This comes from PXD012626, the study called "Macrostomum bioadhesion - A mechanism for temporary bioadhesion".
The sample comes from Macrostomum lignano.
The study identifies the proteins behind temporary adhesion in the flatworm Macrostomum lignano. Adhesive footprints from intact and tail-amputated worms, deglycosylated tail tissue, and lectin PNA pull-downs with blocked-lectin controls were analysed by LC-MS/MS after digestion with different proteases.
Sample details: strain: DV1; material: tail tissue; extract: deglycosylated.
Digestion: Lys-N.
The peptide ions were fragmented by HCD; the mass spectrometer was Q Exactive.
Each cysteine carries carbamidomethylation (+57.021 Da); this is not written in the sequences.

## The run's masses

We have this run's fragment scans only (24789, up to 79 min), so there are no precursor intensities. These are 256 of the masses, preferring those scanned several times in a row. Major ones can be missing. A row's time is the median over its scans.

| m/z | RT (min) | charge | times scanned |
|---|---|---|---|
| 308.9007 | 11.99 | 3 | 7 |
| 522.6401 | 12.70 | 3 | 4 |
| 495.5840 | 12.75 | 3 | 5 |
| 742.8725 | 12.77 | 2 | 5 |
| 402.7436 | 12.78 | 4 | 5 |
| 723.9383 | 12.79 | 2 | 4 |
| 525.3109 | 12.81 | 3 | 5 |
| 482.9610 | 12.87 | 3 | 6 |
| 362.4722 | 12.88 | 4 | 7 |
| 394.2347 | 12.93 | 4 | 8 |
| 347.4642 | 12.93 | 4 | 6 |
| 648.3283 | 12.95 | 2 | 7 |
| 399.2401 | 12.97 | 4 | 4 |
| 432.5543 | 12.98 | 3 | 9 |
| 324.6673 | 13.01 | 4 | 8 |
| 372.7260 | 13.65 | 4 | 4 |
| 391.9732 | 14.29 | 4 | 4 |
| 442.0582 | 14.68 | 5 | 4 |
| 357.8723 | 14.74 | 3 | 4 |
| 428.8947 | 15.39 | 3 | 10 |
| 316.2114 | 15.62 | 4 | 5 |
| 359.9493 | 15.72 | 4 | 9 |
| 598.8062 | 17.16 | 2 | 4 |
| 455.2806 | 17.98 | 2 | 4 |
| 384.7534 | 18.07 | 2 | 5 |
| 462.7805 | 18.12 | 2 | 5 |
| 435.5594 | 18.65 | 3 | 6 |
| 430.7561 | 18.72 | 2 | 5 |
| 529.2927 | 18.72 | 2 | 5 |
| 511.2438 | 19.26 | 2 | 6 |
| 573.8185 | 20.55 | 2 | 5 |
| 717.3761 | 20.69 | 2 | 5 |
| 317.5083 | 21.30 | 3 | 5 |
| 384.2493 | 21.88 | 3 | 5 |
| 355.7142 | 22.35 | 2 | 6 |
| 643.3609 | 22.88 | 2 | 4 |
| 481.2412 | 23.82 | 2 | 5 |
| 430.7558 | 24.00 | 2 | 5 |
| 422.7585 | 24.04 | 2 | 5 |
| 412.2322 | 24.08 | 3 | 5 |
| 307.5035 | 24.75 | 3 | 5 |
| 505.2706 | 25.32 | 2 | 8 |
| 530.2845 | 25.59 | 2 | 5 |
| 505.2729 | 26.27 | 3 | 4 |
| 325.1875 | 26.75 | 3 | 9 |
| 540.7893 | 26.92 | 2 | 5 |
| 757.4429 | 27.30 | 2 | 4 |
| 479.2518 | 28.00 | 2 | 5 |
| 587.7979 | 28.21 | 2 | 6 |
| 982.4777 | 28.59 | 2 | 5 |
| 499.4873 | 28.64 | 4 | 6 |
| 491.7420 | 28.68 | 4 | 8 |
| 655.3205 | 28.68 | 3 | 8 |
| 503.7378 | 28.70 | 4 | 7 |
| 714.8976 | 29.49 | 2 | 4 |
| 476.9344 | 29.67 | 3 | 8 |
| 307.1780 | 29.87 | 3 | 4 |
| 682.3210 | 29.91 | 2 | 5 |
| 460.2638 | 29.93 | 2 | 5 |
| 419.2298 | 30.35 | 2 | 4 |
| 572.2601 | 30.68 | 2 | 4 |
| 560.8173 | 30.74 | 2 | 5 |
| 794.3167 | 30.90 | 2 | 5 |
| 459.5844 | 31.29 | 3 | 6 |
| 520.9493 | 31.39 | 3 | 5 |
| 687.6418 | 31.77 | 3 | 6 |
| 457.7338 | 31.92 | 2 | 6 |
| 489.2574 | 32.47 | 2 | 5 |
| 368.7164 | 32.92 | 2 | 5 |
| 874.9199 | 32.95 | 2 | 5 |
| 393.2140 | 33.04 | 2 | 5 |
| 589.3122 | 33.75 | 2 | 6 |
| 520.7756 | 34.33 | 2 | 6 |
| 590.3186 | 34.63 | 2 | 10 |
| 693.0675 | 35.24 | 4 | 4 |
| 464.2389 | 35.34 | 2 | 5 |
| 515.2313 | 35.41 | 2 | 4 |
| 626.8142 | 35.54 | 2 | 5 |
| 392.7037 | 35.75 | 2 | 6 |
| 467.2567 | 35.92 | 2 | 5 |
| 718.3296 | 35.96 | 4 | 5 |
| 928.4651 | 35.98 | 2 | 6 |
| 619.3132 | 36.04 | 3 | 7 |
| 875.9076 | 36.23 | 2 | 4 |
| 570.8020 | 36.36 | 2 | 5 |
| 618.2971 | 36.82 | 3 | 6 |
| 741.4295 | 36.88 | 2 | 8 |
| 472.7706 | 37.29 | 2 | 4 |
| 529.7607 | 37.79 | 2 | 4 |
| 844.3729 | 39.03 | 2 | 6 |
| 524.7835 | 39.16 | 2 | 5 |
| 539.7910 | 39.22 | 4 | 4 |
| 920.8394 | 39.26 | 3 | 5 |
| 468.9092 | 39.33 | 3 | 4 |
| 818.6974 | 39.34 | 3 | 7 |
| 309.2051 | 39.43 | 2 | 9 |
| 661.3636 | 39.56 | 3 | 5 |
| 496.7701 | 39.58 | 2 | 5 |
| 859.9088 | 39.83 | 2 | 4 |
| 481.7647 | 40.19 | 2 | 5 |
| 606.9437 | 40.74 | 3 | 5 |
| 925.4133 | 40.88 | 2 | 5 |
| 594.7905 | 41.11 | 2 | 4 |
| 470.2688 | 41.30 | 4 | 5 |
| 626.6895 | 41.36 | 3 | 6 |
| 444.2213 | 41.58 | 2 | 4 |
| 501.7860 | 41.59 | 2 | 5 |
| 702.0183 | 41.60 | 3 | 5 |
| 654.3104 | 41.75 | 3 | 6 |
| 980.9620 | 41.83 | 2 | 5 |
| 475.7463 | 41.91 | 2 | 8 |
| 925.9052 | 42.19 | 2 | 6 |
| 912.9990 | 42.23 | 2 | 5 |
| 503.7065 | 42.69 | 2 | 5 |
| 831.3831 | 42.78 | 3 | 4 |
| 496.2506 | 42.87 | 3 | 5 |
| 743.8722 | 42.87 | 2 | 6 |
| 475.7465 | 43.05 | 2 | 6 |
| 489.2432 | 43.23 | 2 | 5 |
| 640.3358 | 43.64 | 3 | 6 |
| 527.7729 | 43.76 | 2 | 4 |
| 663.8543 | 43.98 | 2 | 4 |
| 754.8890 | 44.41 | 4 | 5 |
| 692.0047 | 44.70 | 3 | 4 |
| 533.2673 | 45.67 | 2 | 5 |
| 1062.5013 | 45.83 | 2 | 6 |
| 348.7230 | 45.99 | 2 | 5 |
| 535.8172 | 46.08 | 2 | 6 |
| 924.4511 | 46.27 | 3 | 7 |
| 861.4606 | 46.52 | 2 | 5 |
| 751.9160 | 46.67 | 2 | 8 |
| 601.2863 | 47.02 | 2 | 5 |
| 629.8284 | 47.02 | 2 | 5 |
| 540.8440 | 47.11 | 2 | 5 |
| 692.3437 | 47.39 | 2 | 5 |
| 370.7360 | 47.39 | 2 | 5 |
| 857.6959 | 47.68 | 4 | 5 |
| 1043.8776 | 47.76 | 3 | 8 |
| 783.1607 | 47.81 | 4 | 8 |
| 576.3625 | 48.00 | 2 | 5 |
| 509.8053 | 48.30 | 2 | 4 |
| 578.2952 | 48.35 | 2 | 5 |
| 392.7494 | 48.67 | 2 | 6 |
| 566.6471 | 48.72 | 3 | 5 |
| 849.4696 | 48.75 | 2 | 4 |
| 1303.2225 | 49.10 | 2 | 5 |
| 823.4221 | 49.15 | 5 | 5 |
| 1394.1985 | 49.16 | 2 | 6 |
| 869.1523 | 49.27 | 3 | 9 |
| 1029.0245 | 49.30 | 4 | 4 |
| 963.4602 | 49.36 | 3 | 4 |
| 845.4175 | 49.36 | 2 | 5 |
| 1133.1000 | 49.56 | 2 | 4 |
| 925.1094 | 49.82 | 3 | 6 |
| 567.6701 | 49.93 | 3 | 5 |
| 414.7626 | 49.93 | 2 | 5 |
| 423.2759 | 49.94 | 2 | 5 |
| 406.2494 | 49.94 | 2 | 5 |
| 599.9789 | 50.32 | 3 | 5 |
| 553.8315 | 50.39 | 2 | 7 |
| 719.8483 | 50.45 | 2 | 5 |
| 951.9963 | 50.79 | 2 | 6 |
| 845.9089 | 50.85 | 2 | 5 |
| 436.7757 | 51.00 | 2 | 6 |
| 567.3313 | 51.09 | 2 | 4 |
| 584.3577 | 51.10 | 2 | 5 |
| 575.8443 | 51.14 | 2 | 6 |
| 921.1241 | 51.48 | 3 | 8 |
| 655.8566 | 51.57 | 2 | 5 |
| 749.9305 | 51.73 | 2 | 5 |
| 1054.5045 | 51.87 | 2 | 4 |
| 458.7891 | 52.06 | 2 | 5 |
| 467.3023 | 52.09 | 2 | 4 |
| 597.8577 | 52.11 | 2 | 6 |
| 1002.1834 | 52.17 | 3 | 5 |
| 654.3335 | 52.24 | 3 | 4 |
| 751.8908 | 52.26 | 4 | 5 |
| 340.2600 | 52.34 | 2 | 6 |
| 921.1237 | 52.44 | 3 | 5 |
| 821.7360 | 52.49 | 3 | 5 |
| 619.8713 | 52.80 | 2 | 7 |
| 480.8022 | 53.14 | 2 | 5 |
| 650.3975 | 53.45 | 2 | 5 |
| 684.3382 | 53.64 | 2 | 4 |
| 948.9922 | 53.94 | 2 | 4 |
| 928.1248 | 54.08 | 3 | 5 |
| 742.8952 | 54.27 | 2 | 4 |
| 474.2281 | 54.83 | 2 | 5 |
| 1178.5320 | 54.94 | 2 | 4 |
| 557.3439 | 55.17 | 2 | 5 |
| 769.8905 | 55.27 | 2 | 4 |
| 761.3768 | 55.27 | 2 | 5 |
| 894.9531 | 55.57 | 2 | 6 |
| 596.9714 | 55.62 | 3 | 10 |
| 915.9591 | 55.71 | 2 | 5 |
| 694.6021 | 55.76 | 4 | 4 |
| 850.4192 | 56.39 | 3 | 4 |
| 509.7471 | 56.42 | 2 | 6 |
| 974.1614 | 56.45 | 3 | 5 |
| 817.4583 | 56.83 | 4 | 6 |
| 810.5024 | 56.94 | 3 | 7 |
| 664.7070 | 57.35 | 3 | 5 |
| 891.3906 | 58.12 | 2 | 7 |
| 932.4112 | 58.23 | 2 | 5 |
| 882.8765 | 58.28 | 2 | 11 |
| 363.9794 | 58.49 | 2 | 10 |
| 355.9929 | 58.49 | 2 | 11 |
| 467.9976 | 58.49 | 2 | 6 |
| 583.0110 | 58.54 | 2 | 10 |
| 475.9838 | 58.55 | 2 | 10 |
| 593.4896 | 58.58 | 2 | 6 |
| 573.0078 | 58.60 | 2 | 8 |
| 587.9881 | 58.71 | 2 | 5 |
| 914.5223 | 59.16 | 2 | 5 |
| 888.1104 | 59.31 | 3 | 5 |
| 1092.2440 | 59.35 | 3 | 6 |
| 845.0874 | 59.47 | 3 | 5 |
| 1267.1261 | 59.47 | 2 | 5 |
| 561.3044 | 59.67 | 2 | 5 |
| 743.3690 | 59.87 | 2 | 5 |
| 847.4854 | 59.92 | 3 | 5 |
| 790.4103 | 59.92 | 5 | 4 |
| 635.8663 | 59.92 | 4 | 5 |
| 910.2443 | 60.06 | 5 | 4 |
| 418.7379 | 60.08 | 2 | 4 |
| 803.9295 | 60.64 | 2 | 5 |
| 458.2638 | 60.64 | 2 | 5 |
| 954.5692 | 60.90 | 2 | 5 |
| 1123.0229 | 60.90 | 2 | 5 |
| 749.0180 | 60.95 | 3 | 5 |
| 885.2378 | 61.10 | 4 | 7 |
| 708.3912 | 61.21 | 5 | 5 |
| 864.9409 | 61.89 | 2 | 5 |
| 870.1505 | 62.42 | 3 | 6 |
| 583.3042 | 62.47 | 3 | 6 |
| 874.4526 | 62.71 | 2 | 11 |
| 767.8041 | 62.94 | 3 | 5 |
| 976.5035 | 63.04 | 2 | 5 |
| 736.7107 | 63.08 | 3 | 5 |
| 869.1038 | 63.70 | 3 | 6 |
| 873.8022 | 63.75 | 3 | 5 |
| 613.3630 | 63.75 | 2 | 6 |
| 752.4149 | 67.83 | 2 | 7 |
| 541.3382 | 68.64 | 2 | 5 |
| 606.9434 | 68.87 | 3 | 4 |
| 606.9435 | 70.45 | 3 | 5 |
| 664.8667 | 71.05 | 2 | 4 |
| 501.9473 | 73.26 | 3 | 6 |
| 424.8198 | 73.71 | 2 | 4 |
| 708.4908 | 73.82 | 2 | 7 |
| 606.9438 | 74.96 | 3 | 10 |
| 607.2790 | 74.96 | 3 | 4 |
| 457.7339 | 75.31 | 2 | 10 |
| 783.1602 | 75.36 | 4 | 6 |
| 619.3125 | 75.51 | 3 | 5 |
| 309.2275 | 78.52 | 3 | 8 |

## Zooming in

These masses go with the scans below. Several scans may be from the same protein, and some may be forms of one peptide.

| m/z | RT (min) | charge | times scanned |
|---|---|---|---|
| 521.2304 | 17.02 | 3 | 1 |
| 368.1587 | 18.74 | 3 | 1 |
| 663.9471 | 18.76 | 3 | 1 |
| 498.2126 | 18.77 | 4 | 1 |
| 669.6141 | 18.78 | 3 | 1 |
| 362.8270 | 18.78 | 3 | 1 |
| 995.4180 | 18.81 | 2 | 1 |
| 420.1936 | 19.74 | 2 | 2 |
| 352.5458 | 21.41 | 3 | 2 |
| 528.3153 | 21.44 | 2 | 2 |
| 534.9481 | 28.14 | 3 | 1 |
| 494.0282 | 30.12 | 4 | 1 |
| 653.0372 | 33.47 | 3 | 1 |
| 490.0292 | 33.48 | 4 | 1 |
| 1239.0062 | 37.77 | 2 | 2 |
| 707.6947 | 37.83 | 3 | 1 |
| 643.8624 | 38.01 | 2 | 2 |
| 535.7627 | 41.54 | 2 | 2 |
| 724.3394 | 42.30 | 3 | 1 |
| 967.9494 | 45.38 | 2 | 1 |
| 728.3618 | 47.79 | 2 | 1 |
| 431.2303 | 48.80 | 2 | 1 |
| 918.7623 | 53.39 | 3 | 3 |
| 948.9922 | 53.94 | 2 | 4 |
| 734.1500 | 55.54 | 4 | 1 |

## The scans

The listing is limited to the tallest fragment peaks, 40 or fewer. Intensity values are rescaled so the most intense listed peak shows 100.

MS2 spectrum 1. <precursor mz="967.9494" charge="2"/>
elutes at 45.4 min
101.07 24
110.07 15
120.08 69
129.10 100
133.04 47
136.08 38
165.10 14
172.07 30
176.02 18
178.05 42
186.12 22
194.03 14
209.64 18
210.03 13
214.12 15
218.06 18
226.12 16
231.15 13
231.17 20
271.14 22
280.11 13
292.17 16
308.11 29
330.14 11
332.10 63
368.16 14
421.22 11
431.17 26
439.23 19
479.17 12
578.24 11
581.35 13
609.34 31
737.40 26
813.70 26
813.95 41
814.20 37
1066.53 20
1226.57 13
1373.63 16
Assignment: KYFGLQSNQCFCGNVL
Probability correct: 0.99
From: WSC domain-containing protein (BOX15_Mlig012890g2, A0A267F8E5)
Fragment ions: [(120.08, "imm(F)"), (332.10, "CGN internal"), (133.04, "imm(C(cam))"), (136.08, "imm(Y)"), (609.34, "b5"), (431.17, "CGNV internal"), (737.40, "b6"), (101.07, "imm(Q)"), (271.14, "GNV internal"), (231.17, "y2"), (1066.53, "b9"), (439.23, "b3"), (1373.63, "b11"), (292.17, "b2"), (368.16, "YFG internal"), (1226.57, "b10"), (581.35, "a5"), (479.17, "FCGN internal"), (421.22, "b3-H2O"), (330.14, "QSN internal")]

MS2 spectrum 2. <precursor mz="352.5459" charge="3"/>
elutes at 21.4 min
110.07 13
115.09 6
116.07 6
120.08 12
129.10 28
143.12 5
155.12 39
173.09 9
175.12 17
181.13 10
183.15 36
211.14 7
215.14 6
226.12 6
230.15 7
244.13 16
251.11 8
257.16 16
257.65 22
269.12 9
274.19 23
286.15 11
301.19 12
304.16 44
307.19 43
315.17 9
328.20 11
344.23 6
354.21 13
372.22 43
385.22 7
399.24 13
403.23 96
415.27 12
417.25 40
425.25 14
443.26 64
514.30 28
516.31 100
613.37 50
Assignment: KTAAAPIERV
Probability correct: 0.99
From: ADP/ATP translocase (BOX15_Mlig015634g1, A0A267FYQ0)
Fragment ions: [(516.31, "y4"), (403.23, "y3"), (443.26, "b5"), (613.37, "y5"), (307.19, "y5++"), (372.22, "b4"), (183.15, "PI-CO internal"), (274.19, "y2"), (244.13, "TAA internal"), (257.16, "y2-NH3"), (425.25, "b5-H2O"), (354.21, "b4-H2O"), (399.24, "IER internal"), (415.27, "a5"), (301.19, "b3"), (286.15, "ER internal"), (173.09, "TA internal"), (315.17, "TAAA internal"), (211.14, "PI internal"), (385.22, "y3-H2O"), (230.15, "b2"), (344.23, "a4"), (226.12, "TAA-H2O internal")]

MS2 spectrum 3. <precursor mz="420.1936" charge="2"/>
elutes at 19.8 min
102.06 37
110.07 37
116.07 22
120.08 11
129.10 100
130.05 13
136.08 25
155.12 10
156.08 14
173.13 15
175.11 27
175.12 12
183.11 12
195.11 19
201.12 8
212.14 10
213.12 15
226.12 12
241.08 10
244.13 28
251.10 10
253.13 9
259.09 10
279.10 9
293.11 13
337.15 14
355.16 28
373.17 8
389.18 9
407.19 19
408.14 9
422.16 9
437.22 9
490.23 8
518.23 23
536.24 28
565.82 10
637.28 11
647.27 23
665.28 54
Assignment: KDYEEVG
Probability correct: 0.98
From: Tubulin alpha chain (BOX15_Mlig013123g1, A0A267HAR4)
Fragment ions: [(665.28, "b5"), (102.06, "imm(E)"), (536.24, "b4"), (244.13, "b2"), (175.11, "y2"), (136.08, "imm(Y)"), (647.27, "b5-H2O"), (518.23, "b4-H2O"), (407.19, "b3"), (226.12, "b2-H2O"), (637.28, "a5"), (422.16, "YEE internal"), (389.18, "b3-H2O"), (408.14, "DYE internal")]

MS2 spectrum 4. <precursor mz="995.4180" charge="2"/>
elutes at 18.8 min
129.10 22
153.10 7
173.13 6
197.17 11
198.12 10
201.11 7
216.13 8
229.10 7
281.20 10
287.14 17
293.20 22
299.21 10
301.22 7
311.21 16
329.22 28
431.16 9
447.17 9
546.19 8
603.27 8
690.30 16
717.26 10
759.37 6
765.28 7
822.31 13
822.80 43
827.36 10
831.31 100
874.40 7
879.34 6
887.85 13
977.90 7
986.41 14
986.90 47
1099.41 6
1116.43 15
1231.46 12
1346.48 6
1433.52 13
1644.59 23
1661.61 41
Assignment: KSIPMSDDECHSRCPGN
Probability correct: 0.99
From: WSC domain-containing protein (BOX15_Mlig012890g2, A0A267F8E5)
Fragment ions: [(831.31, "y14++"), (986.90, "precursor-NH3++"), (822.80, "y14-NH3++"), (1661.61, "y14"), (329.22, "b3"), (1644.59, "y14-NH3"), (287.14, "y3"), (690.30, "y6"), (311.21, "b3-H2O"), (1116.43, "y9"), (986.41, "precursor-H2O++"), (887.85, "y15++"), (822.31, "y14-H2O++"), (1433.52, "y12"), (1231.46, "y10"), (827.36, "y7"), (717.26, "y12++"), (198.12, "b2-H2O"), (447.17, "y4"), (431.16, "PMSD internal"), (546.19, "PMSDD internal"), (216.13, "b2"), (603.27, "y5"), (301.22, "a3"), (229.10, "PM internal"), (201.11, "PM-CO internal"), (874.40, "b8"), (879.34, "y15-NH3++"), (1099.41, "y9-NH3"), (759.37, "b7"), (1346.48, "y11")]

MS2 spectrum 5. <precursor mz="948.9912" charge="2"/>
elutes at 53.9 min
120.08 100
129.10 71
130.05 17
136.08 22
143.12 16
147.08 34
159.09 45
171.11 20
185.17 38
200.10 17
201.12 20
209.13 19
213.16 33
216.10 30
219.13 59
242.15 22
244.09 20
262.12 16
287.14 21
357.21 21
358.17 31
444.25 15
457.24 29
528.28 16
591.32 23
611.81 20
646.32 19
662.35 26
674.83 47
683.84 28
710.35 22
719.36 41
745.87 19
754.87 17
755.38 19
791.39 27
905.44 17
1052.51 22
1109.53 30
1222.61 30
Assignment: KDLSFAENFGLSGAAAVIS
Probability correct: 0.99
From: ADP/ATP translocase (BOX15_Mlig015634g1, A0A267FYQ0)
Fragment ions: [(120.08, "imm(F)"), (219.13, "y2"), (674.83, "b13-H2O++"), (719.36, "b14++"), (185.17, "VI-CO internal"), (213.16, "VI internal"), (1222.61, "b11"), (1109.53, "b10"), (216.10, "SGA internal"), (683.84, "b13++"), (791.39, "b7"), (662.35, "b6"), (591.32, "b5"), (1052.51, "b9"), (242.15, "AAV internal"), (710.35, "b14-H2O++"), (287.14, "SGAA internal"), (357.21, "b3"), (244.09, "EN internal"), (201.12, "y2-H2O"), (611.81, "b11++"), (171.11, "GL internal"), (646.32, "b12-H2O++"), (745.87, "b15-H2O++"), (755.38, "b15++ 13C"), (754.87, "b15++"), (200.10, "GAA internal"), (905.44, "b8"), (143.12, "GL-CO internal"), (262.12, "NF internal"), (444.25, "b4")]

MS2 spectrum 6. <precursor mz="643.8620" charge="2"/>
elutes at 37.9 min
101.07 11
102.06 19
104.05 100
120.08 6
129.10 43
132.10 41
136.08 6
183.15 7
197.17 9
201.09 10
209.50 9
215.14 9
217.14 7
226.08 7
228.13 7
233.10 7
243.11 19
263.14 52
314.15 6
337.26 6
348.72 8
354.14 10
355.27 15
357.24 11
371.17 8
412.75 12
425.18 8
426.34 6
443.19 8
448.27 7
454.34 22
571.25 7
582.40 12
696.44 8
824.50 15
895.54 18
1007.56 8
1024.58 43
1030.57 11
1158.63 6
Assignment: KLLVQNQAEMI
Probability correct: 0.99
From: ADP/ATP translocase (BOX15_Mlig015634g1, A0A267FYQ0)
Fragment ions: [(104.05, "imm(M)"), (263.14, "y2"), (1024.58, "b9"), (132.10, "y1"), (454.34, "b4"), (243.11, "QN internal"), (102.06, "imm(E)"), (895.54, "b8"), (355.27, "b3"), (824.50, "b7"), (582.40, "b5"), (412.75, "b7++"), (101.07, "imm(Q)"), (201.09, "AE internal"), (348.72, "b6++"), (1007.56, "b9-NH3"), (443.19, "NQAE internal"), (696.44, "b6"), (371.17, "QNQ internal"), (448.27, "b8++"), (228.13, "VQ internal"), (337.26, "b3-H2O"), (426.34, "a4"), (1158.63, "y10"), (314.15, "NQA internal")]

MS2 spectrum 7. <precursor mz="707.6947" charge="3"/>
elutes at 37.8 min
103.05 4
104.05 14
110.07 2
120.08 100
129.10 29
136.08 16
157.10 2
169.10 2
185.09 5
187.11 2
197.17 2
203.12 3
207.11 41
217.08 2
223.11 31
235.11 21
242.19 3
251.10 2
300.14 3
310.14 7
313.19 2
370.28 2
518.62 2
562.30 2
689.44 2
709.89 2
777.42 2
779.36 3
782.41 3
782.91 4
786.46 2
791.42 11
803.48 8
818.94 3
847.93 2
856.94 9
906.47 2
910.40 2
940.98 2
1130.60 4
Assignment: KIKATFNPSKTDSYMVSFG
Probability correct: 0.99
From: ADP/ATP translocase (BOX15_Mlig015634g1, A0A267FYQ0)
Fragment ions: [(120.08, "imm(F)"), (207.11, "SF-CO internal"), (223.11, "y2"), (235.11, "SF internal"), (136.08, "imm(Y)"), (104.05, "imm(M)"), (791.42, "b14++"), (856.94, "b15++"), (803.48, "b7"), (310.14, "y3"), (185.09, "PS internal"), (782.91, "b14-NH3++"), (242.19, "b2"), (782.41, "b14-H2O++"), (187.11, "VS internal"), (169.10, "VS-H2O internal"), (157.10, "PS-CO internal"), (370.28, "b3"), (940.98, "b17-H2O++"), (689.44, "b6"), (313.19, "PSK internal"), (906.47, "b16++"), (251.10, "SY internal"), (217.08, "TD internal"), (709.89, "b13++"), (847.93, "b15-H2O++"), (786.46, "b7-NH3")]

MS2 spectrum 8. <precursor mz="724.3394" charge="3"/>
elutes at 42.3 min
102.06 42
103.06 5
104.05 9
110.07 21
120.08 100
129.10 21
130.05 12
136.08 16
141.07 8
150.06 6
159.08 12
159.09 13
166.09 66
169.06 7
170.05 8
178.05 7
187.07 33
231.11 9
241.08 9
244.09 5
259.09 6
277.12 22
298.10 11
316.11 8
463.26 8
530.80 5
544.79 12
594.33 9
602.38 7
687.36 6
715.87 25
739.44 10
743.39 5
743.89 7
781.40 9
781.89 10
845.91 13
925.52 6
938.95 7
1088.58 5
Assignment: KRAFVHWYVGEGMEEGEF
Probability correct: 0.99
From: Tubulin alpha chain (BOX15_Mlig013123g1, A0A267HAR4)
Fragment ions: [(120.08, "imm(F)"), (166.09, "y1"), (102.06, "imm(E)"), (187.07, "GE internal"), (715.87, "b12++"), (277.12, "y2-H2O"), (110.07, "imm(H)"), (136.08, "imm(Y)"), (845.91, "b14++"), (159.09, "imm(W)"), (159.08, "GE-CO internal"), (544.79, "b8++"), (298.10, "EEG-H2O internal"), (739.44, "b6"), (781.89, "b13++ 13C"), (594.33, "b9++"), (104.05, "imm(M)"), (781.40, "b13++"), (241.08, "EE-H2O internal"), (316.11, "EEG internal"), (463.26, "b7++"), (169.06, "GE-H2O internal"), (938.95, "b16++"), (602.38, "b5"), (259.09, "EE internal"), (687.36, "b11++"), (925.52, "b7"), (244.09, "GEG internal"), (1088.58, "b8")]

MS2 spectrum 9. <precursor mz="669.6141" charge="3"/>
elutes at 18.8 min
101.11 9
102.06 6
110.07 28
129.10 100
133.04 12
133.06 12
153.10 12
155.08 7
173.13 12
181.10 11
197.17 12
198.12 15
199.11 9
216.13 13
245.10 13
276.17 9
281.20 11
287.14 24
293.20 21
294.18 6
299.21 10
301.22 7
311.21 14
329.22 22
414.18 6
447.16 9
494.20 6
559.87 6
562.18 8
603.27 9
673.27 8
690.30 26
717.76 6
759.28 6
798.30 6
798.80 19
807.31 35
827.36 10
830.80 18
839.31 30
Assignment: KSIPM(ox)SDDECHSRCPGN via the M+1 peak
Probability correct: 0.75
Not ruled out: KSIP(ox)MSDDECHSRCPGN via the M+1 peak (confidence 0.20)
Same sequence; the site is what is uncertain.
From: WSC domain-containing protein (BOX15_Mlig012890g2, A0A267F8E5)
Fragment ions for the first candidate: [(807.31, "y14-CH4SO++"), (839.31, "y14++"), (110.07, "imm(H)"), (690.30, "y6"), (287.14, "y3"), (329.22, "b3"), (830.80, "y14-NH3++"), (198.12, "b2-H2O"), (311.21, "b3-H2O"), (245.10, "PM(ox) internal"), (216.13, "b2"), (133.06, "y1"), (133.04, "imm(C(cam))"), (827.36, "y7"), (101.11, "a1"), (447.16, "y4"), (199.11, "b2-NH3"), (603.27, "y5"), (562.18, "PM(ox)SDD internal"), (673.27, "y6-NH3"), (301.22, "a3"), (155.08, "PG internal"), (414.18, "y7++"), (102.06, "imm(E)"), (494.20, "y8++"), (559.87, "y14+++")]

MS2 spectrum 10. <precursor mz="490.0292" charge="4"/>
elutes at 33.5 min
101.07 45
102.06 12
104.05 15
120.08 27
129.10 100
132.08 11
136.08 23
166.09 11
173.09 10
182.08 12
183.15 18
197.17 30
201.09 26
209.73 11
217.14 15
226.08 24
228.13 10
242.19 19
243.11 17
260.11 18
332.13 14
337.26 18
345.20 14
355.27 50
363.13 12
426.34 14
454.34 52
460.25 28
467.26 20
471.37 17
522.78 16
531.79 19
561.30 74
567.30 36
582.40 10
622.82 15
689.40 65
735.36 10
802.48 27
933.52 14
Relative to scan 6, this peptide measures about 670.38 Da heavier. The peaks in common include that scan's b3, b4 and b5. Shifted by that mass: that scan's y1 to 802.48 (y7 here), y2 to 933.52 (y8 here).
Assignment: KLLVQNQAEMIKTGRLD
Probability correct: 0.99
From: ADP/ATP translocase (BOX15_Mlig015634g1, A0A267FYQ0)
Fragment ions: [(561.30, "y5"), (689.40, "y6"), (454.34, "b4"), (355.27, "b3"), (101.07, "imm(Q)"), (567.30, "y10++"), (460.25, "y4"), (802.48, "y7"), (201.09, "AE internal"), (467.26, "y8++"), (242.19, "b2"), (531.79, "y9++"), (337.26, "b3-H2O"), (243.11, "QN internal"), (522.78, "y9-H2O++"), (104.05, "imm(M)"), (622.82, "y11-NH3++"), (332.13, "AEM internal"), (933.52, "y8"), (426.34, "a4"), (345.20, "y6++"), (102.06, "imm(E)"), (582.40, "b5"), (173.09, "AE-CO internal"), (228.13, "VQ internal")]

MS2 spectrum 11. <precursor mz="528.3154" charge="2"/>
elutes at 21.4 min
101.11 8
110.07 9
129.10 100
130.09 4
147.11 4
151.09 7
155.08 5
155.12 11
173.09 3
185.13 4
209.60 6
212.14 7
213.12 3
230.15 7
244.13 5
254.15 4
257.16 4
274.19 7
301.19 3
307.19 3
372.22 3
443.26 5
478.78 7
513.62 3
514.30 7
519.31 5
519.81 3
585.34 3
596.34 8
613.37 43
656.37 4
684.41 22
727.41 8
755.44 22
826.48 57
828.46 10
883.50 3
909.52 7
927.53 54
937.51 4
The same neutral mass as scan 2, at another charge and at about the same time. The peaks in common include that scan's b2, b3, b4, b5, y2, y5 and y5++.
Assignment: KTAAAPIERV
Probability correct: 0.99
From: ADP/ATP translocase (BOX15_Mlig015634g1, A0A267FYQ0)
Fragment ions: [(826.48, "y8"), (927.53, "y9"), (613.37, "y5"), (684.41, "y6"), (755.44, "y7"), (596.34, "y5-NH3"), (101.11, "a1"), (274.19, "y2"), (909.52, "y9-H2O"), (230.15, "b2"), (212.14, "b2-H2O"), (155.08, "TA-H2O internal"), (443.26, "b5"), (244.13, "TAA internal"), (519.31, "precursor-H2O++"), (257.16, "y2-NH3"), (173.09, "TA internal"), (307.19, "y5++"), (301.19, "b3"), (213.12, "b2-NH3"), (372.22, "b4"), (519.81, "precursor-NH3++")]

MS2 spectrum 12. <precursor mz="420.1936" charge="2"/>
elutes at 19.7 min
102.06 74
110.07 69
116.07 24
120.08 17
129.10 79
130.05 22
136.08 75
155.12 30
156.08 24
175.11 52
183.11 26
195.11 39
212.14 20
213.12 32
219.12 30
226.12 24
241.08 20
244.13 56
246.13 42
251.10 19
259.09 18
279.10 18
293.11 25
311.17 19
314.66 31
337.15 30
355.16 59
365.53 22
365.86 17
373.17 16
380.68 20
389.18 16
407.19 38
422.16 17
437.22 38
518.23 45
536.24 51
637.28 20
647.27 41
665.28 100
The same precursor as scan 3 and at about the same time. The peaks in common include scan 3's b2, b3, b4, b5 and y2.
Assignment: KDYEEVG
Probability correct: 0.98
From: Tubulin alpha chain (BOX15_Mlig013123g1, A0A267HAR4)
Fragment ions: [(665.28, "b5"), (136.08, "imm(Y)"), (102.06, "imm(E)"), (244.13, "b2"), (175.11, "y2"), (536.24, "b4"), (518.23, "b4-H2O"), (647.27, "b5-H2O"), (407.19, "b3"), (226.12, "b2-H2O"), (637.28, "a5"), (422.16, "YEE internal"), (389.18, "b3-H2O")]

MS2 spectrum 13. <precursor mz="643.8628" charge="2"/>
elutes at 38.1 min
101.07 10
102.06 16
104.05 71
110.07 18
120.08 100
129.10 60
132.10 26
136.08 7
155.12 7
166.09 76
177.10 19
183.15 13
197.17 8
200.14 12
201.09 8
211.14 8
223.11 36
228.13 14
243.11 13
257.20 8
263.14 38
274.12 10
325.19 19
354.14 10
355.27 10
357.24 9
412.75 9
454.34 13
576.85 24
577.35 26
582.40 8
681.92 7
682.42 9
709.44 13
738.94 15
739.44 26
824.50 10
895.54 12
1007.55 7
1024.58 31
Same precursor as scan 6 and at about the same time. The peaks in common include scan 6's b4, b5, b7, b7++, b8, b9, y1 and y2.
Assignment: KLLVQNQAEMI
Probability correct: 0.99
From: ADP/ATP translocase (BOX15_Mlig015634g1, A0A267FYQ0)
Fragment ions: [(104.05, "imm(M)"), (263.14, "y2"), (1024.58, "b9"), (132.10, "y1"), (102.06, "imm(E)"), (454.34, "b4"), (895.54, "b8"), (101.07, "imm(Q)"), (824.50, "b7"), (355.27, "b3"), (412.75, "b7++"), (582.40, "b5"), (1007.55, "b9-NH3")]

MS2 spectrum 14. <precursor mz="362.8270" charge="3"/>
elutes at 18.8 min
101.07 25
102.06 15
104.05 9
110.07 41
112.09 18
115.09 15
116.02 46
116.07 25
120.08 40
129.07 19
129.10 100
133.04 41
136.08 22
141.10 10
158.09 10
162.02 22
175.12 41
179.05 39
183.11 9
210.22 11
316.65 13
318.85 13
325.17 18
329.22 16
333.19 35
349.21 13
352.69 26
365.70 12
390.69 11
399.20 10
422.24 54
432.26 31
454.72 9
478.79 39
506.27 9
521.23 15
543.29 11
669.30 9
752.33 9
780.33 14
Assignment: KGFCRMQC
Probability correct: 0.98
From: WSC domain-containing protein (BOX15_Mlig012890g2, A0A267F8E5)
Fragment ions: [(133.04, "imm(C(cam))"), (120.08, "imm(F)"), (179.05, "y1"), (333.19, "b3"), (101.07, "imm(Q)"), (325.17, "b5++"), (112.09, "imm(R-NH3)"), (316.65, "b5-NH3++"), (390.69, "b6++"), (158.09, "b3-H2O++"), (104.05, "imm(M)"), (454.72, "b7++")]

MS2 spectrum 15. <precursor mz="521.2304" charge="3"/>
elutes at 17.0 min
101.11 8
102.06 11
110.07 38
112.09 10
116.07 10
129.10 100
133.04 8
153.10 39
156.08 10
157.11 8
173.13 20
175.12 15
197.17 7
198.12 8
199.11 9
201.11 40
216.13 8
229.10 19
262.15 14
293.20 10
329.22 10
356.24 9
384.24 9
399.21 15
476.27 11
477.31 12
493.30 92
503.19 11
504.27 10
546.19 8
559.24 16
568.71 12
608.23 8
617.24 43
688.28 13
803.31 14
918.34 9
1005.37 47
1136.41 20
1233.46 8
Against scan 4, this peptide measures about 428.15 Da lighter. Recurring here: that scan's b2 and b3. Shifted by that mass: scan 4's y5 to 175.12 (y1 here), y6 to 262.15 (y2 here), y7 to 399.21 (y3 here), y9 to 688.28 (y5 here), y10 to 803.31 (y6 here).
Assignment: KSIPMSDDECHSR
Probability correct: 0.99
From: WSC domain-containing protein (BOX15_Mlig012890g2, A0A267F8E5)
Fragment ions: [(1005.37, "y8"), (617.24, "y10++"), (201.11, "PM-CO internal"), (110.07, "imm(H)"), (1136.41, "y9"), (229.10, "PM internal"), (559.24, "y4"), (175.12, "y1"), (399.21, "y3"), (262.15, "y2"), (803.31, "y6"), (688.28, "y5"), (568.71, "y9++"), (503.19, "y8++"), (102.06, "imm(E)"), (112.09, "imm(R-NH3)"), (329.22, "b3"), (918.34, "y7"), (199.11, "b2-NH3"), (608.23, "y10-H2O++"), (101.11, "a1"), (216.13, "b2"), (546.19, "PMSDD internal"), (1233.46, "y10"), (157.11, "y1-H2O"), (133.04, "imm(C(cam))"), (198.12, "b2-H2O")]

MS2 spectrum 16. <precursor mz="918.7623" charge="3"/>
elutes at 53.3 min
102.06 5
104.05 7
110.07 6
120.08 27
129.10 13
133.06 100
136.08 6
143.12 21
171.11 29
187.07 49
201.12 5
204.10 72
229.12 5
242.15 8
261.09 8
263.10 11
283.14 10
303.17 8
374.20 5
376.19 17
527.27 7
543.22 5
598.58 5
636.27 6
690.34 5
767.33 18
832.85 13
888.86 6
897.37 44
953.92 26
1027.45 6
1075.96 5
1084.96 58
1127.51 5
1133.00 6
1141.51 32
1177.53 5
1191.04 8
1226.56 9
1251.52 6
Assignment: KNFHYGETCGGPGQMEIFDLVAVAN
Probability correct: 0.99
From: WSC domain-containing protein (BOX15_Mlig012890g2, A0A267F8E5)
Fragment ions: [(133.06, "y1"), (204.10, "y2"), (1084.96, "b19++"), (187.07, "y2-NH3"), (897.37, "b16++"), (1141.51, "b20++"), (171.11, "VA internal"), (120.08, "imm(F)"), (953.92, "b17++"), (143.12, "VA-CO internal"), (767.33, "b14++"), (376.19, "IFD internal"), (832.85, "b15++"), (263.10, "FD internal"), (283.14, "PGQ internal"), (1226.56, "b22++"), (303.17, "y3"), (1191.04, "b21++"), (242.15, "AVA internal"), (261.09, "ME internal"), (527.27, "b4"), (104.05, "imm(M)"), (1251.52, "b11"), (1133.00, "b20-NH3++"), (136.08, "imm(Y)"), (110.07, "imm(H)"), (1027.45, "b18++"), (888.86, "b16-NH3++"), (229.12, "DL internal"), (690.34, "b5"), (102.06, "imm(E)"), (543.22, "PGQME internal"), (201.12, "DL-CO internal"), (1075.96, "b19-H2O++"), (374.20, "y4")]

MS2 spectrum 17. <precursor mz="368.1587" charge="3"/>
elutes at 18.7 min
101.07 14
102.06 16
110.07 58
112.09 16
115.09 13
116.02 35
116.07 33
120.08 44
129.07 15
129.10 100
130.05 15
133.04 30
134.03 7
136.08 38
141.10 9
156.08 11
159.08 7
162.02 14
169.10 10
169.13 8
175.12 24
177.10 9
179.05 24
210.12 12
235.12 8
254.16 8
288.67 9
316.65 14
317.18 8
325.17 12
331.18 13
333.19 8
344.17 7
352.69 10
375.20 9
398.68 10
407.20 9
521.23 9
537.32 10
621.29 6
Relative to scan 14, this peptide measures about 16.00 Da heavier. The peaks in common include scan 14's b3, b5++ and y1. Moved by the same mass, divided by the ion's charge: that scan's b6++ to 398.68.
Assignment: KGFCRM(ox)QC
Probability correct: 0.99
From: WSC domain-containing protein (BOX15_Mlig012890g2, A0A267F8E5)
Fragment ions: [(120.08, "imm(F)"), (133.04, "imm(C(cam))"), (179.05, "y1"), (112.09, "imm(R-NH3)"), (316.65, "b5-NH3++"), (101.07, "imm(Q)"), (325.17, "b5++"), (169.10, "b2-NH3"), (398.68, "b6++"), (333.19, "b3")]

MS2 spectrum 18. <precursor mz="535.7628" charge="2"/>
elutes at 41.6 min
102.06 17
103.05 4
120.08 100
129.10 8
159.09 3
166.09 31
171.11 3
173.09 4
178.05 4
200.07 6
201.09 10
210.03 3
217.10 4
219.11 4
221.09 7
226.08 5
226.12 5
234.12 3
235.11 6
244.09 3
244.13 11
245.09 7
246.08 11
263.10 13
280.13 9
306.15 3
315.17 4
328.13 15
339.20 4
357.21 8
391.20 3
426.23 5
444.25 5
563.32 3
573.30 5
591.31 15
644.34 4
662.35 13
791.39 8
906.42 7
Against scan 5, the neutral mass is about 826.46 Da lighter. Recurring here: scan 5's b3, b4, b5, b6 and b7.
Assignment: KDLSFAENF
Probability correct: 0.99
From: ADP/ATP translocase (BOX15_Mlig015634g1, A0A267FYQ0)
Fragment ions: [(120.08, "imm(F)"), (166.09, "y1"), (102.06, "imm(E)"), (591.31, "b5"), (263.10, "y2-NH3"), (662.35, "b6"), (244.13, "b2"), (201.09, "AE internal"), (280.13, "y2"), (791.39, "b7"), (357.21, "b3"), (235.11, "SF internal"), (573.30, "b5-H2O"), (426.23, "b4-H2O"), (444.25, "b4"), (226.08, "EN-H2O internal"), (226.12, "b2-H2O"), (217.10, "SF-H2O internal"), (339.20, "b3-H2O"), (644.34, "b6-H2O"), (173.09, "AE-CO internal"), (219.11, "FA internal"), (306.15, "SFA internal"), (563.32, "a5"), (244.09, "EN internal")]

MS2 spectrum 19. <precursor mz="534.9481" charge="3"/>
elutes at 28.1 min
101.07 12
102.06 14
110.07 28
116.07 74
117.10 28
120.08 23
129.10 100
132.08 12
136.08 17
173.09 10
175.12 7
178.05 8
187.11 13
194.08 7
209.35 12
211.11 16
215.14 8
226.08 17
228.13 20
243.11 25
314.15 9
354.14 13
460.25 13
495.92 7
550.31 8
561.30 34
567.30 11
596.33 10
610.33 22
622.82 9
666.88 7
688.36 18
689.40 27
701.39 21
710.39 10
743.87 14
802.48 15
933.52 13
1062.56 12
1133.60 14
Against scan 10, this peptide measures about 354.27 Da lighter. Recurring here: that scan's y4, y5, y6, y7, y8 and y10++. Shifted by that mass: scan 10's b5 to 228.13 (b2 here).
Assignment: VQNQAEMIKTGRLD
Probability correct: 0.99
From: ADP/ATP translocase (BOX15_Mlig015634g1, A0A267FYQ0)
Fragment ions: [(561.30, "y5"), (689.40, "y6"), (228.13, "b2"), (688.36, "y12++"), (211.11, "b2-NH3"), (802.48, "y7"), (102.06, "imm(E)"), (743.87, "y13-NH3++"), (1133.60, "y10"), (933.52, "y8"), (460.25, "y4"), (101.07, "imm(Q)"), (1062.56, "y9"), (567.30, "y10++"), (622.82, "y11-NH3++"), (314.15, "NQA internal")]

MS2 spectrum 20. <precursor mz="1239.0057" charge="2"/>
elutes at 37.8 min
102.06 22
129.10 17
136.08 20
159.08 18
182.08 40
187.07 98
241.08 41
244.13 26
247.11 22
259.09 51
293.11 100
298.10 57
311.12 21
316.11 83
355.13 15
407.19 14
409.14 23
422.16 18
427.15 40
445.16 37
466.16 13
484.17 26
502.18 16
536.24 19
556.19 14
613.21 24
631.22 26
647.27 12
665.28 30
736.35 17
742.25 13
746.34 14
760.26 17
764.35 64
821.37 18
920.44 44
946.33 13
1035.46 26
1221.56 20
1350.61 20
Against scan 3, this peptide measures about 1637.62 Da heavier. The peaks in common include scan 3's b2, b3, b4 and b5.
Assignment: KDYEEVGVDSVEGEGEEEGEEY
Probability correct: 0.99
From: Tubulin alpha chain (BOX15_Mlig013123g1, A0A267HAR4)
Fragment ions: [(293.11, "y2-H2O"), (187.07, "EG internal"), (316.11, "EGE internal"), (764.35, "b6"), (298.10, "EGE-H2O internal"), (259.09, "EE internal"), (920.44, "b8"), (241.08, "EE-H2O internal"), (182.08, "y1"), (445.16, "EGEE internal"), (665.28, "b5"), (244.13, "b2"), (1035.46, "b9"), (102.06, "imm(E)"), (311.12, "y2"), (1221.56, "b11"), (136.08, "imm(Y)"), (1350.61, "b12"), (536.24, "b4"), (422.16, "y3-H2O"), (821.37, "b7"), (159.08, "EG-CO internal"), (736.35, "a6"), (746.34, "b6-H2O"), (407.19, "b3"), (647.27, "b5-H2O")]

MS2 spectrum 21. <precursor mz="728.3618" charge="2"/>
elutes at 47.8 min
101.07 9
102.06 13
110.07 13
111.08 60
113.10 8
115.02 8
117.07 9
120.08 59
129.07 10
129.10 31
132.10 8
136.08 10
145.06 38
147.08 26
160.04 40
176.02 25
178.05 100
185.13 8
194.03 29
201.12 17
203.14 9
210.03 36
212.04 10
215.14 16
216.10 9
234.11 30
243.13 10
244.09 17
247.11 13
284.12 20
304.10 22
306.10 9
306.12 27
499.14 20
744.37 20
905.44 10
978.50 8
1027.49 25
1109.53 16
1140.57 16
Assignment: KDLSFAENFGLSGA
Probability correct: 0.90
From: ADP/ATP translocase (BOX15_Mlig015634g1, A0A267FYQ0)
Fragment ions: [(120.08, "imm(F)"), (234.11, "y3"), (147.08, "y2"), (1109.53, "b10"), (102.06, "imm(E)"), (905.44, "b8"), (216.10, "y3-H2O")]

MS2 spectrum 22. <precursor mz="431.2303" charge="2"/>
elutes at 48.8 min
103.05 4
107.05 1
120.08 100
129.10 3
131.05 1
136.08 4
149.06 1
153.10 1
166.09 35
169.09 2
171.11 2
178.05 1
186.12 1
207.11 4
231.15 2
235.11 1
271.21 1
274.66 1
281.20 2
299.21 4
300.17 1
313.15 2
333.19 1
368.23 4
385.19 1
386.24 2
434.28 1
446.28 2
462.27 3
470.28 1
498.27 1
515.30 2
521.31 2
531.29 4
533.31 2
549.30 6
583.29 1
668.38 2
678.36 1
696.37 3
Assignment: KGIYSFF
Probability correct: 0.99
From: WSC domain-containing protein (BOX15_Mlig012890g2, A0A267F8E5)
Fragment ions: [(120.08, "imm(F)"), (166.09, "y1"), (549.30, "b5"), (207.11, "SF-CO internal"), (531.29, "b5-H2O"), (136.08, "imm(Y)"), (299.21, "b3"), (696.37, "b6"), (462.27, "b4"), (171.11, "GI internal"), (281.20, "b3-H2O"), (668.38, "a6"), (313.15, "y2"), (521.31, "a5"), (678.36, "b6-H2O"), (434.28, "a4"), (271.21, "a3"), (186.12, "b2"), (235.11, "SF internal")]

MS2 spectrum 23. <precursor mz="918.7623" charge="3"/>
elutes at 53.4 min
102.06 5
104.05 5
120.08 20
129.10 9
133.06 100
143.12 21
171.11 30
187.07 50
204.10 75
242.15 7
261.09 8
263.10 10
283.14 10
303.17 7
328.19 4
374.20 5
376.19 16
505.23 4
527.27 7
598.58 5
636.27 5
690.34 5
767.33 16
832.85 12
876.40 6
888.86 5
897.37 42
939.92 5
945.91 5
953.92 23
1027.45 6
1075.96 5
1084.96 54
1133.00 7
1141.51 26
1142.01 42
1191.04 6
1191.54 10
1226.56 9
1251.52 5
Same precursor as scan 16 and at about the same time. Shared peaks include that scan's b19++, b20++, b21++, b22++, y1, y2, y3 and y4.
Assignment: KNFHYGETCGGPGQMEIFDLVAVAN
Probability correct: 0.99
From: WSC domain-containing protein (BOX15_Mlig012890g2, A0A267F8E5)
Fragment ions: [(133.06, "y1"), (204.10, "y2"), (1084.96, "b19++"), (187.07, "y2-NH3"), (1142.01, "b20++ 13C"), (897.37, "b16++"), (171.11, "VA internal"), (1141.51, "b20++"), (953.92, "b17++"), (143.12, "VA-CO internal"), (120.08, "imm(F)"), (376.19, "IFD internal"), (767.33, "b14++"), (832.85, "b15++"), (263.10, "FD internal"), (283.14, "PGQ internal"), (1191.54, "b21++ 13C"), (1226.56, "b22++"), (261.09, "ME internal"), (303.17, "y3"), (527.27, "b4"), (242.15, "AVA internal"), (1133.00, "b20-NH3++"), (1027.45, "b18++"), (1191.04, "b21++"), (876.40, "b7"), (1075.96, "b19-H2O++"), (1251.52, "b11"), (104.05, "imm(M)"), (690.34, "b5"), (888.86, "b16-NH3++"), (102.06, "imm(E)"), (374.20, "y4"), (328.19, "DLV internal"), (505.23, "EIFD internal")]

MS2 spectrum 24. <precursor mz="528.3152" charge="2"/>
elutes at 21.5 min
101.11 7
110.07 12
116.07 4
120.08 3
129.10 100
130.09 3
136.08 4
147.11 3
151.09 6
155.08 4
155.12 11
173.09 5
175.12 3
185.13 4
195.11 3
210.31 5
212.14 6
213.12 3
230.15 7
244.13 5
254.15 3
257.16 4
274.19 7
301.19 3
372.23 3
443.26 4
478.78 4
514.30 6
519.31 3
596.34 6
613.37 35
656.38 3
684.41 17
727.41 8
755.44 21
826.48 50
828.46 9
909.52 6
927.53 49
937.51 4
The same neutral mass as scan 2, in a different charge state and at about the same time. Shared peaks include scan 2's b2, b3, b4, b5, y2 and y5.
Assignment: KTAAAPIERV
Probability correct: 0.99
From: ADP/ATP translocase (BOX15_Mlig015634g1, A0A267FYQ0)
Fragment ions: [(826.48, "y8"), (927.53, "y9"), (613.37, "y5"), (755.44, "y7"), (684.41, "y6"), (274.19, "y2"), (101.11, "a1"), (230.15, "b2"), (596.34, "y5-NH3"), (212.14, "b2-H2O"), (909.52, "y9-H2O"), (173.09, "TA internal"), (244.13, "TAA internal"), (257.16, "y2-NH3"), (443.26, "b5"), (155.08, "TA-H2O internal"), (519.31, "precursor-H2O++"), (301.19, "b3"), (372.23, "b4"), (213.12, "b2-NH3")]

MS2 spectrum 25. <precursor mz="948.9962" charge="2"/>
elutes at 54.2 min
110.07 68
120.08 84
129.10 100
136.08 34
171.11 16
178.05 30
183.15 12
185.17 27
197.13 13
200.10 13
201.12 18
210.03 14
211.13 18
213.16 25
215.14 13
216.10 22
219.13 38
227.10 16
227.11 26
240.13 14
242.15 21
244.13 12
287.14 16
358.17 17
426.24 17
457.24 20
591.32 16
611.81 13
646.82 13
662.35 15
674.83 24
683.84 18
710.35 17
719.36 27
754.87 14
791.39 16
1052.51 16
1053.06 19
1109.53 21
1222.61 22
Same precursor as scan 5 and at about the same time. The peaks in common include scan 5's b9, b10, b11, b11++, b13++, b14++, b15++ and y2.
Assignment: KDLSFAENFGLSGAAAVIS
Probability correct: 0.90
From: ADP/ATP translocase (BOX15_Mlig015634g1, A0A267FYQ0)
Fragment ions: [(120.08, "imm(F)"), (219.13, "y2"), (185.17, "VI-CO internal"), (719.36, "b14++"), (213.16, "VI internal"), (674.83, "b13-H2O++"), (1222.61, "b11"), (216.10, "SGA internal"), (1109.53, "b10"), (242.15, "AAV internal"), (683.84, "b13++"), (201.12, "y2-H2O"), (710.35, "b14-H2O++"), (426.24, "b4-H2O"), (791.39, "b7"), (1052.51, "b9"), (287.14, "SGAA internal"), (591.32, "b5"), (171.11, "GL internal"), (227.10, "b2-NH3"), (662.35, "b6"), (754.87, "b15++"), (200.10, "GAA internal"), (611.81, "b11++"), (244.13, "b2")]

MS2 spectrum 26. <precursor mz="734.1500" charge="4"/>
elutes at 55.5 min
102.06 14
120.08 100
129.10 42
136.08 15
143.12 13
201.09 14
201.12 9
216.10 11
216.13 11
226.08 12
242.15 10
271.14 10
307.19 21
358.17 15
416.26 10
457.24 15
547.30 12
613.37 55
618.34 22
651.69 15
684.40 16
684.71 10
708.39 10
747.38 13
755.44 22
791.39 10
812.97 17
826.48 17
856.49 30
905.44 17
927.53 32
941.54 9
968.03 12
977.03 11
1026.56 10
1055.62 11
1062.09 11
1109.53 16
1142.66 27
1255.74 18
Against scan 25, the neutral mass is about 1036.59 Da heavier. The peaks in common include scan 25's b7 and b10. Moved by the same mass: scan 25's y2 to 1255.74 (y12 here).
Assignment: KDLSFAENFGLSGAAAVISKTAAAPIERV
Probability correct: 0.99
From: ADP/ATP translocase (BOX15_Mlig015634g1, A0A267FYQ0)
Fragment ions: [(120.08, "imm(F)"), (613.37, "y5"), (927.53, "y9"), (856.49, "y18++"), (1142.66, "y11"), (755.44, "y7"), (307.19, "y5++"), (1255.74, "y12"), (812.97, "y17++"), (826.48, "y8"), (905.44, "b8"), (1109.53, "b10"), (684.40, "y6"), (201.09, "AE internal"), (102.06, "imm(E)"), (216.10, "SGA internal"), (216.13, "a2"), (1055.62, "y10"), (242.15, "AAV internal"), (271.14, "GAAA internal"), (791.39, "b7"), (941.54, "y20++"), (201.12, "LS internal")]

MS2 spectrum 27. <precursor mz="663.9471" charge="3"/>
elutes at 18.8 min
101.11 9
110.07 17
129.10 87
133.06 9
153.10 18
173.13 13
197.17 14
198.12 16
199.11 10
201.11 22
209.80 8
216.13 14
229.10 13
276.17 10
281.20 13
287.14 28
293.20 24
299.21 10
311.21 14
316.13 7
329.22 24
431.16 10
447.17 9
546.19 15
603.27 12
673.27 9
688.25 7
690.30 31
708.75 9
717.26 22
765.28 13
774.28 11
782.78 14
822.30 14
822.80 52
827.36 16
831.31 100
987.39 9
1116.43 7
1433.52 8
Same neutral mass as scan 4, at another charge and at about the same time. Recurring here: that scan's y4, y5, y6, y7, y9, y12, y12++ and y14++.
Assignment: KSIPMSDDECHSRCPGN
Probability correct: 0.99
From: WSC domain-containing protein (BOX15_Mlig012890g2, A0A267F8E5)
Fragment ions: [(831.31, "y14++"), (822.80, "y14-NH3++"), (690.30, "y6"), (287.14, "y3"), (329.22, "b3"), (717.26, "y12++"), (201.11, "PM-CO internal"), (110.07, "imm(H)"), (827.36, "y7"), (198.12, "b2-H2O"), (546.19, "PMSDD internal"), (216.13, "b2"), (782.78, "y13++"), (311.21, "b3-H2O"), (822.30, "y14-H2O++"), (229.10, "PM internal"), (603.27, "y5"), (431.16, "PMSD internal"), (199.11, "b2-NH3"), (101.11, "a1"), (987.39, "y8"), (673.27, "y6-NH3"), (708.75, "y12-NH3++"), (447.17, "y4"), (133.06, "y1"), (1433.52, "y12"), (1116.43, "y9"), (316.13, "PMS internal")]

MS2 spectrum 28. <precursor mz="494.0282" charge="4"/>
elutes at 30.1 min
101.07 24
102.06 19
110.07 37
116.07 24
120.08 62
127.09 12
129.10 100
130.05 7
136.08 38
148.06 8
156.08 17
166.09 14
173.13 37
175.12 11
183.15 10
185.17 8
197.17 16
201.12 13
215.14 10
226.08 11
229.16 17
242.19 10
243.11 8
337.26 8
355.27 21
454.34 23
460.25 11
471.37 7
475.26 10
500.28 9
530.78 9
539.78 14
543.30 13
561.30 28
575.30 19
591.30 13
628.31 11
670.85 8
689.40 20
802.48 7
Against scan 10, the neutral mass is about 16.00 Da heavier. The peaks in common include that scan's b2, b3, b4, y4, y5, y6 and y7. Moved by the same mass, divided by the ion's charge: scan 10's y8++ to 475.26, y9++ to 539.78, y10++ to 575.30.
Assignment: KLLVQNQAEM(ox)IKTGRLD
Probability correct: 0.99
From: ADP/ATP translocase (BOX15_Mlig015634g1, A0A267FYQ0)
Fragment ions: [(561.30, "y5"), (101.07, "imm(Q)"), (454.34, "b4"), (355.27, "b3"), (689.40, "y6"), (102.06, "imm(E)"), (575.30, "y10++"), (539.78, "y9++"), (543.30, "y10-CH4SO++"), (460.25, "y4"), (242.19, "b2"), (475.26, "y8++"), (530.78, "y9-H2O++"), (337.26, "b3-H2O"), (802.48, "y7")]

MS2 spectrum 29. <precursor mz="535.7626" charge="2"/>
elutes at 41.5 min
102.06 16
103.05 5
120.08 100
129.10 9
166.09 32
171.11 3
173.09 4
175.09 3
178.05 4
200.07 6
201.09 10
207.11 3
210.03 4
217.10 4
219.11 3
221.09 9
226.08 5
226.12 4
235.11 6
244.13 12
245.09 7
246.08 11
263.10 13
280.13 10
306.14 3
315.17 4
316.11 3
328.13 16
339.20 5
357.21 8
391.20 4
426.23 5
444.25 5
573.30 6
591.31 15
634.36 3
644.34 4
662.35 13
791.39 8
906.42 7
The same precursor as scan 18 and at about the same time. Recurring here: scan 18's b2, b3, b4, b5, b6, b7, y1 and y2.
Assignment: KDLSFAENF
Probability correct: 0.99
From: ADP/ATP translocase (BOX15_Mlig015634g1, A0A267FYQ0)
Fragment ions: [(120.08, "imm(F)"), (166.09, "y1"), (102.06, "imm(E)"), (591.31, "b5"), (662.35, "b6"), (263.10, "y2-NH3"), (244.13, "b2"), (201.09, "AE internal"), (280.13, "y2"), (357.21, "b3"), (791.39, "b7"), (573.30, "b5-H2O"), (235.11, "SF internal"), (426.23, "b4-H2O"), (444.25, "b4"), (339.20, "b3-H2O"), (173.09, "AE-CO internal"), (226.12, "b2-H2O"), (644.34, "b6-H2O"), (217.10, "SF-H2O internal"), (219.11, "FA internal"), (634.36, "a6"), (207.11, "SF-CO internal"), (306.14, "SFA internal")]

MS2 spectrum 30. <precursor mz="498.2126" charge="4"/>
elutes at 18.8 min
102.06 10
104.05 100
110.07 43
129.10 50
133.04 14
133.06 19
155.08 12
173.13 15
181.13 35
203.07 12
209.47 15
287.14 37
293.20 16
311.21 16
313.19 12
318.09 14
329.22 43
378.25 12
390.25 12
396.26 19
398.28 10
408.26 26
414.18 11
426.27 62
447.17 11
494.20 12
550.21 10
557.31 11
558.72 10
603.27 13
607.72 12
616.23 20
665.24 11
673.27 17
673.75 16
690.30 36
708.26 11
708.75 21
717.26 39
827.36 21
The same neutral mass as scan 4, in a different charge state and at about the same time. The peaks in common include scan 4's b3, y3, y4, y5, y6, y7 and y12++.
Assignment: KSIPMSDDECHSRCPGN
Probability correct: 0.99
From: WSC domain-containing protein (BOX15_Mlig012890g2, A0A267F8E5)
Fragment ions: [(104.05, "imm(M)"), (426.27, "b4"), (329.22, "b3"), (110.07, "imm(H)"), (717.26, "y12++"), (287.14, "y3"), (690.30, "y6"), (408.26, "b4-H2O"), (708.75, "y12-NH3++"), (827.36, "y7"), (616.23, "y10++"), (133.06, "y1"), (673.27, "y6-NH3"), (673.75, "y11++"), (311.21, "b3-H2O"), (133.04, "imm(C(cam))"), (318.09, "SDD internal"), (603.27, "y5"), (155.08, "PG internal"), (607.72, "y10-NH3++"), (494.20, "y8++"), (203.07, "SD internal"), (708.26, "y12-H2O++"), (557.31, "b5"), (414.18, "y7++"), (447.17, "y4"), (665.24, "y11-NH3++"), (558.72, "y9++"), (398.28, "a4"), (550.21, "y9-NH3++"), (102.06, "imm(E)")]

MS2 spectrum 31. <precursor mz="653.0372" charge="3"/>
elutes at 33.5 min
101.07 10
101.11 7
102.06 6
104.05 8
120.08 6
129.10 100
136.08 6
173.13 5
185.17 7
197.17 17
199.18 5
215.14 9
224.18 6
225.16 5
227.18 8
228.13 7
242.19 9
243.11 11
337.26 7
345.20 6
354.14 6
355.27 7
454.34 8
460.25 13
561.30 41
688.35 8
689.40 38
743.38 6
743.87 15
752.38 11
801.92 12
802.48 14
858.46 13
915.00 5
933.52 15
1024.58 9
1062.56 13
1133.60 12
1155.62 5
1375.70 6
Same neutral mass as scan 10, in a different charge state and at about the same time. Shared peaks include scan 10's b3, b4, y4, y5, y6, y6++, y7 and y8.
Assignment: KLLVQNQAEMIKTGRLD
Probability correct: 0.99
From: ADP/ATP translocase (BOX15_Mlig015634g1, A0A267FYQ0)
Fragment ions: [(561.30, "y5"), (689.40, "y6"), (933.52, "y8"), (743.87, "y13-NH3++"), (802.48, "y7"), (460.25, "y4"), (1062.56, "y9"), (858.46, "y15++"), (801.92, "y14++"), (1133.60, "y10"), (243.11, "QN internal"), (752.38, "y13++"), (101.07, "imm(Q)"), (242.19, "b2"), (1024.58, "b9"), (227.18, "LL internal"), (454.34, "b4"), (104.05, "imm(M)"), (688.35, "y12++"), (355.27, "b3"), (228.13, "VQ internal"), (337.26, "b3-H2O"), (101.11, "a1"), (1375.70, "y12"), (345.20, "y6++"), (743.38, "y13-H2O++"), (224.18, "b2-H2O"), (102.06, "imm(E)"), (225.16, "b2-NH3"), (199.18, "LL-CO internal"), (1155.62, "b10"), (915.00, "y16++")]

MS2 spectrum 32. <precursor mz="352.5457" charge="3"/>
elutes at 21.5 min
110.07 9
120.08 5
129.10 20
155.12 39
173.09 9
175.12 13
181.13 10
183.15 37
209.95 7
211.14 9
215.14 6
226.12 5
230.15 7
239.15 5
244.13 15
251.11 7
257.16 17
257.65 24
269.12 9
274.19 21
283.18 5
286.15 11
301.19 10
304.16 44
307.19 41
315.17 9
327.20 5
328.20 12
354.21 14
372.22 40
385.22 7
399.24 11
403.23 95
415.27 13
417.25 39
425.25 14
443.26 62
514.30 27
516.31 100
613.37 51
The same neutral mass as scan 24, at another charge and at about the same time. Shared peaks include that scan's b2, b3, b4, b5, y2 and y5.
Assignment: KTAAAPIERV
Probability correct: 0.99
From: ADP/ATP translocase (BOX15_Mlig015634g1, A0A267FYQ0)
Fragment ions: [(516.31, "y4"), (403.23, "y3"), (443.26, "b5"), (613.37, "y5"), (307.19, "y5++"), (372.22, "b4"), (183.15, "PI-CO internal"), (274.19, "y2"), (257.16, "y2-NH3"), (244.13, "TAA internal"), (425.25, "b5-H2O"), (354.21, "b4-H2O"), (415.27, "a5"), (399.24, "IER internal"), (286.15, "ER internal"), (301.19, "b3"), (173.09, "TA internal"), (315.17, "TAAA internal"), (211.14, "PI internal"), (385.22, "y3-H2O"), (230.15, "b2"), (283.18, "b3-H2O"), (226.12, "TAA-H2O internal"), (327.20, "b7++")]

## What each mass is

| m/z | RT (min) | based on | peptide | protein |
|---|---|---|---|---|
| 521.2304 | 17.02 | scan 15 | KSIPMSDDECHSR | WSC domain-containing protein (A0A267F8E5) |
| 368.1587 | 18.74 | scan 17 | KGFCRM(ox)QC | WSC domain-containing protein (A0A267F8E5) |
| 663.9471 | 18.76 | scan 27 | KSIPMSDDECHSRCPGN | WSC domain-containing protein (A0A267F8E5) |
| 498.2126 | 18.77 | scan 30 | KSIPMSDDECHSRCPGN | WSC domain-containing protein (A0A267F8E5) |
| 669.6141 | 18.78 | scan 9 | KSIPM(ox)SDDECHSRCPGN via the M+1 peak (site uncertain) | WSC domain-containing protein (A0A267F8E5) |
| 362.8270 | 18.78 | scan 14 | KGFCRMQC | WSC domain-containing protein (A0A267F8E5) |
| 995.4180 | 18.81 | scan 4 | KSIPMSDDECHSRCPGN | WSC domain-containing protein (A0A267F8E5) |
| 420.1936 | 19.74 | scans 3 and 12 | KDYEEVG | Tubulin alpha chain (A0A267HAR4) |
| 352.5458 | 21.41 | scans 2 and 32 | KTAAAPIERV | ADP/ATP translocase (A0A267FYQ0) |
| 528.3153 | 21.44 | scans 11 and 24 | KTAAAPIERV | ADP/ATP translocase (A0A267FYQ0) |
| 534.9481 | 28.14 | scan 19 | VQNQAEMIKTGRLD | ADP/ATP translocase (A0A267FYQ0) |
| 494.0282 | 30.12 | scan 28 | KLLVQNQAEM(ox)IKTGRLD | ADP/ATP translocase (A0A267FYQ0) |
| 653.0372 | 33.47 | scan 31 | KLLVQNQAEMIKTGRLD | ADP/ATP translocase (A0A267FYQ0) |
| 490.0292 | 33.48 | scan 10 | KLLVQNQAEMIKTGRLD | ADP/ATP translocase (A0A267FYQ0) |
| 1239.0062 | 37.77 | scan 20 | KDYEEVGVDSVEGEGEEEGEEY | Tubulin alpha chain (A0A267HAR4) |
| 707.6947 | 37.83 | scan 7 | KIKATFNPSKTDSYMVSFG | ADP/ATP translocase (A0A267FYQ0) |
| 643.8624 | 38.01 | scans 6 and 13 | KLLVQNQAEMI | ADP/ATP translocase (A0A267FYQ0) |
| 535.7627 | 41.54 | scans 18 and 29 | KDLSFAENF | ADP/ATP translocase (A0A267FYQ0) |
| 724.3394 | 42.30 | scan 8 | KRAFVHWYVGEGMEEGEF | Tubulin alpha chain (A0A267HAR4) |
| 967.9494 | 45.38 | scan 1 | KYFGLQSNQCFCGNVL | WSC domain-containing protein (A0A267F8E5) |
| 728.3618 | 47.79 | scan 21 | KDLSFAENFGLSGA | ADP/ATP translocase (A0A267FYQ0) |
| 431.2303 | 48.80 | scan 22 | KGIYSFF | WSC domain-containing protein (A0A267F8E5) |
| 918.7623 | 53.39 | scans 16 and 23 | KNFHYGETCGGPGQMEIFDLVAVAN | WSC domain-containing protein (A0A267F8E5) |
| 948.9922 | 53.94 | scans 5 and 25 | KDLSFAENFGLSGAAAVIS | ADP/ATP translocase (A0A267FYQ0) |
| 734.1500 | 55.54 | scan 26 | KDLSFAENFGLSGAAAVISKTAAAPIERV | ADP/ATP translocase (A0A267FYQ0) |

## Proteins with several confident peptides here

- Scans 1, 4, 9, 14, 15, 16, 17, 22, 23, 27 and 30: 6 peptides of WSC domain-containing protein (BOX15_Mlig012890g2, A0A267F8E5). These scans cover residues 61-93, 157-163 and 187-219 of its 219 residues.
- Scans 2, 5, 6, 7, 10, 11, 13, 18, 19, 21, 24, 25, 26, 28, 29, 31 and 32: 9 peptides of ADP/ATP translocase (BOX15_Mlig015634g1, A0A267FYQ0). These scans cover residues 9-54 and 100-118 of its 312 residues.
- Scans 3, 8, 12 and 20: 3 peptides of Tubulin alpha chain (BOX15_Mlig013123g1, A0A267HAR4). These scans cover residues 401-418 and 430-451 of its 451 residues.